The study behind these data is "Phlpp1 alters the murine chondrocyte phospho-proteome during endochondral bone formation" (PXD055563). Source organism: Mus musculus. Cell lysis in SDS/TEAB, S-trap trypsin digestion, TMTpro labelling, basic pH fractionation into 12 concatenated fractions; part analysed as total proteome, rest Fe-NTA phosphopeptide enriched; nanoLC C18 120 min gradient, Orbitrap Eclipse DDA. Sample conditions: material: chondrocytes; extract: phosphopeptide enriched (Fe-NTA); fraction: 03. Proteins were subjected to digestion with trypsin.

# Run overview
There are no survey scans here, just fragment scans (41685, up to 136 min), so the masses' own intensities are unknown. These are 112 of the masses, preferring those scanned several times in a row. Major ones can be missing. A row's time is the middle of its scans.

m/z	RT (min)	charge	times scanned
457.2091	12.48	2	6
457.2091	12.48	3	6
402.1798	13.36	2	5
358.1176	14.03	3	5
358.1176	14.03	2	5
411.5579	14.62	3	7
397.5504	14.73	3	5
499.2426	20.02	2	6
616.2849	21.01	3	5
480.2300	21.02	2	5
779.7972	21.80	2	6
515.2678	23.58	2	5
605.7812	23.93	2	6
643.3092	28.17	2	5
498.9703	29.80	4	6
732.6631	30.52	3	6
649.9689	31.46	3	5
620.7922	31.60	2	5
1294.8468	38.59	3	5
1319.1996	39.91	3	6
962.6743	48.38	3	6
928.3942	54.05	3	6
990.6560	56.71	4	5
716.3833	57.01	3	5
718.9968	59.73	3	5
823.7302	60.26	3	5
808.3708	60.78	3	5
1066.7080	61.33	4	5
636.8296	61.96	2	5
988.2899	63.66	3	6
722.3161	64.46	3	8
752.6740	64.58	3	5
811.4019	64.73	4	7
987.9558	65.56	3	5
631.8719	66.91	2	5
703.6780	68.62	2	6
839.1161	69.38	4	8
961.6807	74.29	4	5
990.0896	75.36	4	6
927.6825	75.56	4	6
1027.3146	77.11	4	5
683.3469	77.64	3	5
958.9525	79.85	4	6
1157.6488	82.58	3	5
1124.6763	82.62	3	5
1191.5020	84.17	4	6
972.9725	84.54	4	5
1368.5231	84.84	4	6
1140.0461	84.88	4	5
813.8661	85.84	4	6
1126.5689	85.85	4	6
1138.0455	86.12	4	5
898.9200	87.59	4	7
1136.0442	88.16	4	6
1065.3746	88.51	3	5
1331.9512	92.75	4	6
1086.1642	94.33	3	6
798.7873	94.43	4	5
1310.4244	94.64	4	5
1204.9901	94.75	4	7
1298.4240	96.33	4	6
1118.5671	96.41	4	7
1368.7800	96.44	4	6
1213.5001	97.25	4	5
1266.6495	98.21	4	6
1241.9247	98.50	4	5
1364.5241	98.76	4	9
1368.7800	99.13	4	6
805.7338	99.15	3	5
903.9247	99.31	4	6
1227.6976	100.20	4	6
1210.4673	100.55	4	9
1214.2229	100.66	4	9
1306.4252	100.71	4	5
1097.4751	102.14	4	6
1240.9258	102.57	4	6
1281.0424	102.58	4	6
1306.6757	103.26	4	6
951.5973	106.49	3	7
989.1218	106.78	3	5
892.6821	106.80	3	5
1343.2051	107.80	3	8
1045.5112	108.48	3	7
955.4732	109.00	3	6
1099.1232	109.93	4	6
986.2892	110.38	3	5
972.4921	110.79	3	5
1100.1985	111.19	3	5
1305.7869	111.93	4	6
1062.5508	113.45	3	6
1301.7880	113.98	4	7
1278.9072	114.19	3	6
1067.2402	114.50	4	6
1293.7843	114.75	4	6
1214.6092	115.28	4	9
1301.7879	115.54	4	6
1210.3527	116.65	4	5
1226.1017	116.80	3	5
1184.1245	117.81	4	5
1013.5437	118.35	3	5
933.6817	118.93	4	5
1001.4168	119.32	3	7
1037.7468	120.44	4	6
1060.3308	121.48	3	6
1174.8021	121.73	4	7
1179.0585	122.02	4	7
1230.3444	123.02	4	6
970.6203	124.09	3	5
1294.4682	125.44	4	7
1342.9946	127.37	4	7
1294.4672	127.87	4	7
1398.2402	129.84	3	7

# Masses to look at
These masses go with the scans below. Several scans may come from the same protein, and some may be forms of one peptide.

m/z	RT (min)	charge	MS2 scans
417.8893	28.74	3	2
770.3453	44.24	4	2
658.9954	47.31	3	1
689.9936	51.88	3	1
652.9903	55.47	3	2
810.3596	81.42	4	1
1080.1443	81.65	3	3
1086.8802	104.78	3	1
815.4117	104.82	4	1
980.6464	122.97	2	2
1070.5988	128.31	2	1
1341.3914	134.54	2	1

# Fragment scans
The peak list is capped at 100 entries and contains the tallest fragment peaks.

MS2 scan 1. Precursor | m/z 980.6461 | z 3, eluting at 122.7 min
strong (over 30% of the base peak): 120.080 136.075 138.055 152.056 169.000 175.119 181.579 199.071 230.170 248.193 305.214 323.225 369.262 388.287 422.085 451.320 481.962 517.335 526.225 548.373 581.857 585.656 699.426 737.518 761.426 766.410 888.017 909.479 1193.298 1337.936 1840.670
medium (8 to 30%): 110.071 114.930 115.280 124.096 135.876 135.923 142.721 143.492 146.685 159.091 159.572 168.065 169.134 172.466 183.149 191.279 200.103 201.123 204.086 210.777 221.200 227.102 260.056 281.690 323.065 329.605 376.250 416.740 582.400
Fragment annotation: no ion series assigned
Top hit: unknown

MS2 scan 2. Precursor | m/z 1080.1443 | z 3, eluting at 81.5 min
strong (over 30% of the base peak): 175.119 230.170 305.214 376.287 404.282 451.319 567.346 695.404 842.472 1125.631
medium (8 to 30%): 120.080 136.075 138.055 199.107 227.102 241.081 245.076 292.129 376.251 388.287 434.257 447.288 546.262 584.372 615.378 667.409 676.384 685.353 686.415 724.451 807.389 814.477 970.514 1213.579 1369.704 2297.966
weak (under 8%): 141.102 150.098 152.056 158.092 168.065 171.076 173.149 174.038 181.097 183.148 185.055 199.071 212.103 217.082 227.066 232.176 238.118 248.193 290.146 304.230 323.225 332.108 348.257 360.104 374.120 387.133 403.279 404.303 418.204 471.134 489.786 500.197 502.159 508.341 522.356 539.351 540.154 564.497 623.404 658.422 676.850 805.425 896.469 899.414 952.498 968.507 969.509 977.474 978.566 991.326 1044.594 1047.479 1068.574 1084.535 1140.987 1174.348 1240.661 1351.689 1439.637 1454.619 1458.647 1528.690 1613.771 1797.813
Fragment annotation: 175.119: y1 +R | 290.146: y2 +D | 418.204: y3 +Q | 546.262: y4 +Q | 978.566: y5 +K(tmtpro) | 489.786: y5++ | 1125.631: y6 +F | 1240.661: y7 +D | 1369.704: y8 +E | 685.353: y8++ | 1613.771: y10 +ED | 807.389: y10++ | 404.282: b1 +(tmtpro)-V | 567.346: b2 +Y | 695.404: b3 +Q | 842.472: b4 +F | 1068.574: b6 +PE | 158.092: y1-NH3 | 1351.689: y8-H2O | 1797.813: y12-H3PO4 | 899.414: y12-H3PO4++ | 376.287: a1 | 539.351: a2 | 667.409: a3 | 814.477: a4 | 1047.479: parent-H3PO4+++ | 199.107: internal-PE-CO | 217.082: internal-DE-CO | 227.066: internal-DE-H2O | 227.102: internal-PE | 245.076: internal-DE | 292.129: internal-YQ | 360.104: internal-DED | 374.120: internal-EDE | 387.133: internal-PEC(cam) | 502.159: internal-PEC(cam)D | 120.080: imm F | 136.075: imm Y | 305.214: intact tag
Top hit: (tmtpro)-VYQFPEC(cam)DS(ph)DEDEDFK(tmtpro)QQDR (prob. 0.99)

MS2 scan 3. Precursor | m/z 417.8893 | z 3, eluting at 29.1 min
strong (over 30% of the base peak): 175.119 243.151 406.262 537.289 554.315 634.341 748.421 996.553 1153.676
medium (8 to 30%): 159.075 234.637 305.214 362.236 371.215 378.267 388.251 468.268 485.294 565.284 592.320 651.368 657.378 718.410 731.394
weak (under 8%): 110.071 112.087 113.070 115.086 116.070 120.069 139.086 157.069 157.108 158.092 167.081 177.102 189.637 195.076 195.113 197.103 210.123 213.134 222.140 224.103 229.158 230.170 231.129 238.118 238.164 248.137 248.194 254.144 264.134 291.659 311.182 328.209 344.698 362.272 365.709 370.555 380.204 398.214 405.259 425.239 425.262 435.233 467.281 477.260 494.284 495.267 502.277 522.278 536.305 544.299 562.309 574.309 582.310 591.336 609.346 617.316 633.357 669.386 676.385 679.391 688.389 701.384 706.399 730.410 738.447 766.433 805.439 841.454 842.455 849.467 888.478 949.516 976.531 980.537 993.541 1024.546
Fragment annotation: 175.119: y1 +R | 485.294: y4 +PGR | 243.151: y4++ | 406.262: b1 +(tmtpro)-T | 157.108: y1-H2O | 158.092: y1-NH3 | 371.215: y3-NH3 | 467.281: y4-H2O | 468.268: y4-NH3 | 234.637: y4-NH3++ | 554.315: y5-H3PO4 | 651.368: y6-H3PO4 | 748.421: y7-H3PO4 | 669.386: b4-H3PO4 | 766.433: b5-H3PO4 | 378.267: a1 | 195.113: internal-PP | 311.182: internal-PGR | 112.087: imm R-NH3 | 305.214: intact tag
Top hit: (tmtpro)-TPPS(ph)PGRR (prob. 0.99)

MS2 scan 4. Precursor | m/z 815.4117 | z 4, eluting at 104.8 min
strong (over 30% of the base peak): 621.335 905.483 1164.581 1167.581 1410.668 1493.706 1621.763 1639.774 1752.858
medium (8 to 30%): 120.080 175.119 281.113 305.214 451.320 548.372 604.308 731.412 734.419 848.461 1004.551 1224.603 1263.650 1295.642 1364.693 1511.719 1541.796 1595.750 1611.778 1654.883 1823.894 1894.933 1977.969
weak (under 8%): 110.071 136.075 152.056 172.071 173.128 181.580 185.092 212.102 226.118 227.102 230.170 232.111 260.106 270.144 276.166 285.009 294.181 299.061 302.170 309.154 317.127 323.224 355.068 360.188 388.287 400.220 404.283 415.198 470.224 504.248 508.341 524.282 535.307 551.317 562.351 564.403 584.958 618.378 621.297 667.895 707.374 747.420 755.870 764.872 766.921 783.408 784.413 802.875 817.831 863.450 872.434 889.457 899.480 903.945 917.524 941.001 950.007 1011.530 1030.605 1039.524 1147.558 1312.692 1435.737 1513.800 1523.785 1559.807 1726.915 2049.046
Fragment annotation: 175.119: y1 +R | 276.166: y2 +T | 524.282: y4 +FT | 621.335: y5 +P | 734.419: y6 +L | 848.461: y7 +N | 905.483: y8 +G | 1004.551: y9 +V | 1164.581: y10 +C(cam) | 1263.650: y11 +V | 1364.693: y12 +T | 1435.737: y13 +A | 415.198: b5++ | 1039.524: b7 +PL | 1167.581: b8 +Q | 1224.603: b9 +G | 1295.642: b10 +A | 1410.668: b11 +D | 1511.719: b12 +T | 1639.774: b13 +Q | 1752.858: b14 +L | 1823.894: b15 +A | 1894.933: b16 +A | 360.188: y3-NH3 | 604.308: y5-NH3 | 1147.558: y10-NH3 | 731.412: b5-H3PO4 | 535.307: b8-H3PO4++ | 1312.692: b11-H3PO4 | 1493.706: b12-H2O | 707.374: b12-H3PO4++ | 1541.796: b13-H3PO4 | 1621.763: b13-H2O | 1654.883: b14-H3PO4 | 903.945: b15-NH3++ | 1977.969: b17-H2O | 1011.530: a7 | 1611.778: a13 | 172.071: internal-GN | 232.111: internal-VC(cam)-CO | 260.106: internal-VC(cam) | 317.127: internal-C(cam)VG | 120.080: imm F | 305.214: intact tag
Top hit: (tmtpro)-GGSRS(ph)PLQGADTQLAATVC(cam)VGNLPFTTR (prob. 0.85); alternatively (tmtpro)-GGS(ph)RSPLQGADTQLAATVC(cam)VGNLPFTTR (prob. 0.10)

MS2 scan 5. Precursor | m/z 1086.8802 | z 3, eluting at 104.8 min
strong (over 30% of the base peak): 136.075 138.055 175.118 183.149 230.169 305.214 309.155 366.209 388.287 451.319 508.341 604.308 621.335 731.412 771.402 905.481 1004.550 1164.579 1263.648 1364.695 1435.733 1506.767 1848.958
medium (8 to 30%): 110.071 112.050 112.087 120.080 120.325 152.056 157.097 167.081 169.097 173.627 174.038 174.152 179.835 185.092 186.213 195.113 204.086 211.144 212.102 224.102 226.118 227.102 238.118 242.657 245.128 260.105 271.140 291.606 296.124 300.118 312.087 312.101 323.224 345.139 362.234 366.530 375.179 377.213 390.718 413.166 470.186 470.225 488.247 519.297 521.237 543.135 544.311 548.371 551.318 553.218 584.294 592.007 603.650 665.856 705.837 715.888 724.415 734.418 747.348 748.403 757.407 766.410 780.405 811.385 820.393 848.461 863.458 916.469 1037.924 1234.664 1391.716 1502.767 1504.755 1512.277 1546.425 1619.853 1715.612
The same neutral mass as scan 4, at another charge and at about the same time. The peaks in common include scan 4's y6, y7, y8, y9, y10, y11, y12 and y13.
Fragment annotation: 175.118: y1 +R | 377.213: y3 +TT | 621.335: y5 +PF | 734.418: y6 +L | 848.461: y7 +N | 905.481: y8 +G | 1004.550: y9 +V | 1164.579: y10 +C(cam) | 1263.648: y11 +V | 1364.695: y12 +T | 1435.733: y13 +A | 1506.767: y14 +A | 1619.853: y15 +L | 1848.958: y17 +TQ | 362.234: b1 +(tmtpro)-G | 584.294: b8++ | 705.837: b11++ +GAD | 820.393: b13++ +TQ | 604.308: y5-NH3 | 916.469: y17-NH3++ | 731.412: b5-H3PO4 | 366.209: b5-H3PO4++ | 747.348: b12-H2O++ | 771.402: b13-H3PO4++ | 863.458: b15-H3PO4++ | 157.097: internal-VG | 183.149: internal-PL-CO | 211.144: internal-PL | 245.128: internal-PF | 260.105: internal-VC(cam) | 271.140: internal-VGN | 345.139: internal-DTQ | 112.087: imm R-NH3 | 120.080: imm F | 305.214: intact tag
Top hit: (tmtpro)-GGSRS(ph)PLQGADTQLAATVC(cam)VGNLPFTTR (prob. 0.85); alternatively (tmtpro)-GGS(ph)RSPLQGADTQLAATVC(cam)VGNLPFTTR (prob. 0.15)

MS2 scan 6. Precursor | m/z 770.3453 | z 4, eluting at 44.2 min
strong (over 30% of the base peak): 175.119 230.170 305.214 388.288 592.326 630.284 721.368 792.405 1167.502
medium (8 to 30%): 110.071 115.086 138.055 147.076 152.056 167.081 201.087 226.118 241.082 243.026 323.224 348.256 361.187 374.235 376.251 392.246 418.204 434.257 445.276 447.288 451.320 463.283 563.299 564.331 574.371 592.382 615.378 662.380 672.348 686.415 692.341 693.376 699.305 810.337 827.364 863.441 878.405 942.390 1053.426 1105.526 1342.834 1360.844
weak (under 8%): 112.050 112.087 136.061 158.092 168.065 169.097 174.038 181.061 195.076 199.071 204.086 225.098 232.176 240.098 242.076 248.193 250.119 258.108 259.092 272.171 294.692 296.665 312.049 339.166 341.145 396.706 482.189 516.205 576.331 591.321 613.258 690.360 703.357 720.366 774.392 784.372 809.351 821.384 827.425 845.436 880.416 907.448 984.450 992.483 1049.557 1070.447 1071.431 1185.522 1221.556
Fragment annotation: 175.119: y1 +R | 418.204: y3 +NE | 630.284: y5 +PD | 392.246: b1 +(tmtpro)-S | 463.283: b2 +A | 592.326: b3 +E | 721.368: b4 +E | 792.405: b5 +A | 863.441: b6 +A | 992.483: b7 +E | 1221.556: b9 +ND | 827.425: b10++ +K(tmtpro) | 907.448: b11++ +C(cam) | 158.092: y1-NH3 | 516.205: y4-NH3 | 613.258: y5-NH3 | 699.305: y6-H3PO4 | 827.364: y7-H3PO4 | 942.390: y8-H3PO4 | 1070.447: y9-H3PO4 | 1167.502: y10-H3PO4 | 880.416: y12-H3PO4++ | 445.276: b2-H2O | 703.357: b4-H2O | 774.392: b5-H2O | 845.436: b6-H2O | 564.331: a3 | 693.376: a4 | 201.087: internal-AE | 226.118: internal-PQ | 241.082: internal-EE-H2O | 259.092: internal-EE | 341.145: internal-PQD | 662.380: internal-NDK(tmtpro) | 112.087: imm R-NH3 | 305.214: intact tag
Top hit: (tmtpro)-SAEEAAENDK(tmtpro)C(cam)PQDQS(ph)PDNER (prob. 0.99)

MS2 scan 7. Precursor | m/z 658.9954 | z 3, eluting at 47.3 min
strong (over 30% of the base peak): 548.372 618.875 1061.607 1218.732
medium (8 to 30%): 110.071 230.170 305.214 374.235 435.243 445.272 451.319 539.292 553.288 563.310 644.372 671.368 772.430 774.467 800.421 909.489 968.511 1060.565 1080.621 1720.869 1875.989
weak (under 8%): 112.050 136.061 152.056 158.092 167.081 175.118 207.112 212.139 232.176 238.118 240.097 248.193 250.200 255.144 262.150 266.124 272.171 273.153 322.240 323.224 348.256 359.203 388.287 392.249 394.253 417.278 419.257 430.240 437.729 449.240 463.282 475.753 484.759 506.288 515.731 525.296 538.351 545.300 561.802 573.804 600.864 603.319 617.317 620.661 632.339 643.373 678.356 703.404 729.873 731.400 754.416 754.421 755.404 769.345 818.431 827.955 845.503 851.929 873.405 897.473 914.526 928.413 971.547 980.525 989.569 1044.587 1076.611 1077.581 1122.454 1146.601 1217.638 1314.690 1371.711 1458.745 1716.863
Fragment annotation: 175.118: y1 +R | 272.171: y2 +P | 359.203: y3 +S | 430.240: y4 +A | 644.372: y6 +LT | 772.430: y7 +Q | 909.489: y8 +H | 980.525: y9 +A | 1077.581: y10 +P | 539.292: y10++ | 419.257: b1 +(tmtpro)-N | 506.288: b2 +S | 563.310: b3 +G | 731.400: b5 +PA | 158.092: y1-NH3 | 255.144: y2-NH3 | 207.112: y4-NH3++ | 754.421: y7-H2O | 755.404: y7-NH3 | 1146.601: y11-H3PO4 | 573.804: y11-H3PO4++ | 1217.638: y12-H3PO4 | 1314.690: y13-H3PO4 | 1371.711: y14-H3PO4 | 1458.745: y15-H3PO4 | 729.873: y15-H3PO4++ | 545.300: b3-H2O | 800.421: b6-H3PO4 | 897.473: b7-H3PO4 | 968.511: b8-H3PO4 | 553.288: b9-H3PO4++ | 617.317: b10-H3PO4++ | 703.404: a5 | 110.071: imm H | 305.214: intact tag
Top hit: (tmtpro)-NSGPAS(ph)PAHQLTASPR (prob. 0.99)

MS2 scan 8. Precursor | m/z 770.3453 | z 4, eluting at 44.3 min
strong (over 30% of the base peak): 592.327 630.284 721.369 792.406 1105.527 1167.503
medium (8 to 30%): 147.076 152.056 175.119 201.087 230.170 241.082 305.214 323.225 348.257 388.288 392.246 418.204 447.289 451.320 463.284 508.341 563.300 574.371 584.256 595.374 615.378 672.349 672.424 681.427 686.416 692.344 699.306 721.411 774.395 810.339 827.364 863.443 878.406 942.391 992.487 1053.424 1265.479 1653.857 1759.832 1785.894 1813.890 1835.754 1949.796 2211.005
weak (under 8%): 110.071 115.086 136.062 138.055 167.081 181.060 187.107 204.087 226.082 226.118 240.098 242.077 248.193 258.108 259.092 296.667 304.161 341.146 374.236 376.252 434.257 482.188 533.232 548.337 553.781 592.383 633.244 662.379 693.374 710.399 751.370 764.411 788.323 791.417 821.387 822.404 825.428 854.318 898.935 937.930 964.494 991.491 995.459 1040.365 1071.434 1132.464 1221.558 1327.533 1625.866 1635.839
Same precursor as scan 6 and at about the same time. Recurring here: that scan's b4, b5, b6, b7, b9, y1, y3 and y5.
Fragment annotation: 175.119: y1 +R | 304.161: y2 +E | 418.204: y3 +N | 533.232: y4 +D | 630.284: y5 +P | 1040.365: y8 +DQS(ph) | 1265.479: y10 +PQ | 633.244: y10++ | 392.246: b1 +(tmtpro)-S | 463.284: b2 +A | 592.327: b3 +E | 721.369: b4 +E | 792.406: b5 +A | 863.443: b6 +A | 992.487: b7 +E | 1221.558: b9 +ND | 1653.857: b10 +K(tmtpro) | 1813.890: b11 +C(cam) | 699.306: y6-H3PO4 | 827.364: y7-H3PO4 | 942.391: y8-H3PO4 | 1167.503: y10-H3PO4 | 584.256: y10-H3PO4++ | 1327.533: y11-H3PO4 | 1759.832: y12-H3PO4 | 937.930: y13-H3PO4++ | 774.395: b5-H2O | 1635.839: b10-H2O | 898.935: b11-NH3++ | 693.374: a4 | 764.411: a5 | 964.494: a7 | 1625.866: a10 | 1785.894: a11 | 201.087: internal-AE | 226.118: internal-PQ | 241.082: internal-EE-H2O | 259.092: internal-EE | 341.146: internal-PQD | 548.337: internal-DK(tmtpro) | 662.379: internal-NDK(tmtpro) | 791.417: internal-ENDK(tmtpro) | 305.214: intact tag
Top hit: (tmtpro)-SAEEAAENDK(tmtpro)C(cam)PQDQS(ph)PDNER (prob. 0.99)

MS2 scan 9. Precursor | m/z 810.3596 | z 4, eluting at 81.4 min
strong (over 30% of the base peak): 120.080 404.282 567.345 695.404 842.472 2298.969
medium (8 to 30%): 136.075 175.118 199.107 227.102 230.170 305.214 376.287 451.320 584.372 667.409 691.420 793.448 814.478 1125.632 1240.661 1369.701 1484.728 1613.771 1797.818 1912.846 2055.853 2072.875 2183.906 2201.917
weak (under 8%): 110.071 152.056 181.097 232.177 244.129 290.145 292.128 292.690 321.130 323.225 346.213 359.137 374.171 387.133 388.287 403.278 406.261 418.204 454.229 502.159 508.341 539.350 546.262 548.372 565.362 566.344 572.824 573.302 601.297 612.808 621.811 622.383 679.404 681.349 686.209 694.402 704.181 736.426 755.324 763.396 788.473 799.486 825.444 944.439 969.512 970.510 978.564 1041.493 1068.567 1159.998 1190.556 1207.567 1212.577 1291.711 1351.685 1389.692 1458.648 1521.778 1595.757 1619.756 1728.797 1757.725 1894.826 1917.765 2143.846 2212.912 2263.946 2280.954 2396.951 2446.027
The same neutral mass as scan 2, in a different charge state and at about the same time. Recurring here: that scan's y2, y3, y4, y5, y6, y7, y8 and y10.
Fragment annotation: 175.118: y1 +R | 290.145: y2 +D | 418.204: y3 +Q | 546.262: y4 +Q | 978.564: y5 +K(tmtpro) | 1125.632: y6 +F | 1240.661: y7 +D | 1369.701: y8 +E | 1484.728: y9 +D | 1613.771: y10 +E | 1728.797: y11 +D | 2396.951: y16 | 404.282: b1 +(tmtpro)-V | 567.345: b2 +Y | 695.404: b3 +Q | 842.472: b4 +F | 1068.567: b6 +PE | 1351.685: y8-H2O | 1595.757: y10-H2O | 1797.818: y12-H3PO4 | 1912.846: y13-H3PO4 | 2072.875: y14-H3PO4 | 2201.917: y15-H3PO4 | 2298.969: y16-H3PO4 | 2446.027: y17-H3PO4 | 825.444: b4-NH3 | 376.287: a1 | 539.350: a2 | 667.409: a3 | 814.478: a4 | 199.107: internal-PE-CO | 227.102: internal-PE | 292.128: internal-YQ | 374.171: internal-FPE | 387.133: internal-PEC(cam) | 502.159: internal-PEC(cam)D | 120.080: imm F | 136.075: imm Y | 305.214: intact tag
Top hit: (tmtpro)-VYQFPEC(cam)DS(ph)DEDEDFK(tmtpro)QQDR (prob. 0.99)

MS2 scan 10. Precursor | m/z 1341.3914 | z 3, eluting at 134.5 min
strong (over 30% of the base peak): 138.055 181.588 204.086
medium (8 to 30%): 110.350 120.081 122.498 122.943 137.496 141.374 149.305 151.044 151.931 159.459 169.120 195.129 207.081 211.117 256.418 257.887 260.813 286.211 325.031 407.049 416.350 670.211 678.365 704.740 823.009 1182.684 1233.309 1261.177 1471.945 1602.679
Fragment annotation: no ion series assigned
Top hit: no peptide assigned

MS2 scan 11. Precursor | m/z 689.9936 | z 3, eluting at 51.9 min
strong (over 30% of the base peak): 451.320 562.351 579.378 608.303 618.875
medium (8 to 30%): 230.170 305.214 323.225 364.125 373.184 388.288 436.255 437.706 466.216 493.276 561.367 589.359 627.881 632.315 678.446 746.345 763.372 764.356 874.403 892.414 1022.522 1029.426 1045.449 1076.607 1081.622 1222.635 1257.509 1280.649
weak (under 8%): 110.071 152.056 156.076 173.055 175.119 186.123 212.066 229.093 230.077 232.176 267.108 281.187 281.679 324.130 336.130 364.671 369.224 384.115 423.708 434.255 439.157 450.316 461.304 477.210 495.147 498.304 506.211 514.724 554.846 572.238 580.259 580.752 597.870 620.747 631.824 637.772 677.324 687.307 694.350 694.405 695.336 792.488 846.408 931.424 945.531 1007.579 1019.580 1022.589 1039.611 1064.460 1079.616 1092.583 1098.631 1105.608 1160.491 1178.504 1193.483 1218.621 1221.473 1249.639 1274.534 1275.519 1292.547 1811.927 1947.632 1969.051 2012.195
Fragment annotation: 451.320: y1 +K(tmtpro) | 579.378: y2 +Q | 678.446: y3 +V | 792.488: y4 +N | 436.255: b1 +(tmtpro)-M | 493.276: b2 +G | 608.303: b3 +D | 695.336: b4 +S | 561.367: y2-H2O | 562.351: y2-NH3 | 281.679: y2-NH3++ | 677.324: b4-H2O | 764.356: b5-H3PO4 | 892.414: b6-H3PO4 | 1064.460: b8-H3PO4 | 1178.504: b9-H3PO4 | 1292.547: b10-H3PO4 | 305.214: intact tag
Top hit: (tmtpro)-MGDSS(ph)QGDNNVQK(tmtpro) (prob. 0.95)

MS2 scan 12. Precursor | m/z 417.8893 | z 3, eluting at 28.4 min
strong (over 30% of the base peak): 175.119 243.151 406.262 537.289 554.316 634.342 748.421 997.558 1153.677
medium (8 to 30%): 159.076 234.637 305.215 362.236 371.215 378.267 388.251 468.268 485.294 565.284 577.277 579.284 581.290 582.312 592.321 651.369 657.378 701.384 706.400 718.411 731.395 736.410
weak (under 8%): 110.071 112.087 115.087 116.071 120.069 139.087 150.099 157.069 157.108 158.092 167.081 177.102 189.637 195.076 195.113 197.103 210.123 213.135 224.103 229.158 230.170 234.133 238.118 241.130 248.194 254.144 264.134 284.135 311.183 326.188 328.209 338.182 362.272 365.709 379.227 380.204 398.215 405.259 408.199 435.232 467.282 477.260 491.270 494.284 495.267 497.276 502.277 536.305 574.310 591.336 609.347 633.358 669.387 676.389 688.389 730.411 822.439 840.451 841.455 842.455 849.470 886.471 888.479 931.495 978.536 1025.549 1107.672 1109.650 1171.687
The same precursor as scan 3. Shared peaks include scan 3's b1, y1, y4 and y4++.
Fragment annotation: 175.119: y1 +R | 485.294: y4 +PGR | 243.151: y4++ | 406.262: b1 +(tmtpro)-T | 157.108: y1-H2O | 158.092: y1-NH3 | 371.215: y3-NH3 | 467.282: y4-H2O | 468.268: y4-NH3 | 234.637: y4-NH3++ | 554.316: y5-H3PO4 | 651.369: y6-H3PO4 | 326.188: y6-H3PO4++ | 748.421: y7-H3PO4 | 669.387: b4-H3PO4 | 378.267: a1 | 311.183: internal-PGR | 112.087: imm R-NH3 | 305.215: intact tag
Top hit: (tmtpro)-TPPS(ph)PGRR (prob. 0.99)

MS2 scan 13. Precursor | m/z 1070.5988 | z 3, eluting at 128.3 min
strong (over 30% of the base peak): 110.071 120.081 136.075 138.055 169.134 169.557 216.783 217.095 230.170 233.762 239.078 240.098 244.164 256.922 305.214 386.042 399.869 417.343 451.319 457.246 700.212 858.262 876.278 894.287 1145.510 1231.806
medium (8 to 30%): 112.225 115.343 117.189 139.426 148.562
Fragment annotation: no ion series assigned
Top hit: unidentified

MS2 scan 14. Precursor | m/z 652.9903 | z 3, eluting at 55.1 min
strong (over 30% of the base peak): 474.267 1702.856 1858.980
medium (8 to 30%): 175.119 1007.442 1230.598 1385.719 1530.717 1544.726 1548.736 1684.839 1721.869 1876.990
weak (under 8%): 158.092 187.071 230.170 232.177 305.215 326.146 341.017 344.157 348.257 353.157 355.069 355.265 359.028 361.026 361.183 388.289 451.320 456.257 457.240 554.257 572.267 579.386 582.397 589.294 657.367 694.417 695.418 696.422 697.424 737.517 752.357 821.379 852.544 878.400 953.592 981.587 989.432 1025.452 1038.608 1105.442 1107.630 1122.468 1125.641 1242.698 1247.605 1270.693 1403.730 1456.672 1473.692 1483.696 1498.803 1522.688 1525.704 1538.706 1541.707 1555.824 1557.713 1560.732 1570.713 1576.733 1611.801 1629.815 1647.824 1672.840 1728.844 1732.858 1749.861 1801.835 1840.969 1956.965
Fragment annotation: 175.119: y1 +R | 361.183: y3 +GE | 474.267: y4 +L | 589.294: y5 +D | 752.357: y6 +Y | 737.517: b1 +(tmtpro)-K(tmtpro) | 852.544: b2 +D | 981.587: b3 +E | 1038.608: b4 +G | 1483.696: b7 +S(ph)YD | 158.092: y1-NH3 | 344.157: y3-NH3 | 456.257: y4-H2O | 457.240: y4-NH3 | 572.267: y5-NH3 | 821.379: y7-H3PO4 | 878.400: y8-H3PO4 | 1007.442: y9-H3PO4 | 1122.468: y10-H3PO4 | 1107.630: b5-H3PO4 | 1270.693: b6-H3PO4 | 1385.719: b7-H3PO4 | 1498.803: b8-H3PO4 | 1555.824: b9-H3PO4 | 953.592: a3 | 1956.965: parent | 305.215: intact tag
Top hit: (tmtpro)-K(tmtpro)DEGS(ph)YDLGER (prob. 0.99)

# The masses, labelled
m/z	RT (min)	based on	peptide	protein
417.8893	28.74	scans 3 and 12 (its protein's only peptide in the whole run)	(tmtpro)-TPPS(ph)PGRR	Dpy19l1 (rests on one peptide)
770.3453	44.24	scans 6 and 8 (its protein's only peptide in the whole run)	(tmtpro)-SAEEAAENDK(tmtpro)C(cam)PQDQS(ph)PDNER	Gzf1 (rests on one peptide)
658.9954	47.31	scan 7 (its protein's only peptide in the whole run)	(tmtpro)-NSGPAS(ph)PAHQLTASPR	Dot1l (rests on one peptide)
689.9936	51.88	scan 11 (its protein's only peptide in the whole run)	(tmtpro)-MGDSS(ph)QGDNNVQK(tmtpro)	Ube3a (rests on one peptide)
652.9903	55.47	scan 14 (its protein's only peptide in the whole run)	(tmtpro)-K(tmtpro)DEGS(ph)YDLGER	Sdc2 (rests on one peptide)
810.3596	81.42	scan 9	(tmtpro)-VYQFPEC(cam)DS(ph)DEDEDFK(tmtpro)QQDR	Septin5
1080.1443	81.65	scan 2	(tmtpro)-VYQFPEC(cam)DS(ph)DEDEDFK(tmtpro)QQDR	Septin5
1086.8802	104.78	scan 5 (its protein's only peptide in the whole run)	(tmtpro)-GGSRS(ph)PLQGADTQLAATVC(cam)VGNLPFTTR (site uncertain)	Mthfsd (rests on one peptide)
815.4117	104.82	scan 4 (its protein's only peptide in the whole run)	(tmtpro)-GGSRS(ph)PLQGADTQLAATVC(cam)VGNLPFTTR (site uncertain)	Mthfsd (rests on one peptide)
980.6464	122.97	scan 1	no label	-
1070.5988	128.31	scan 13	no label	-
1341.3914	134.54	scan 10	no label	-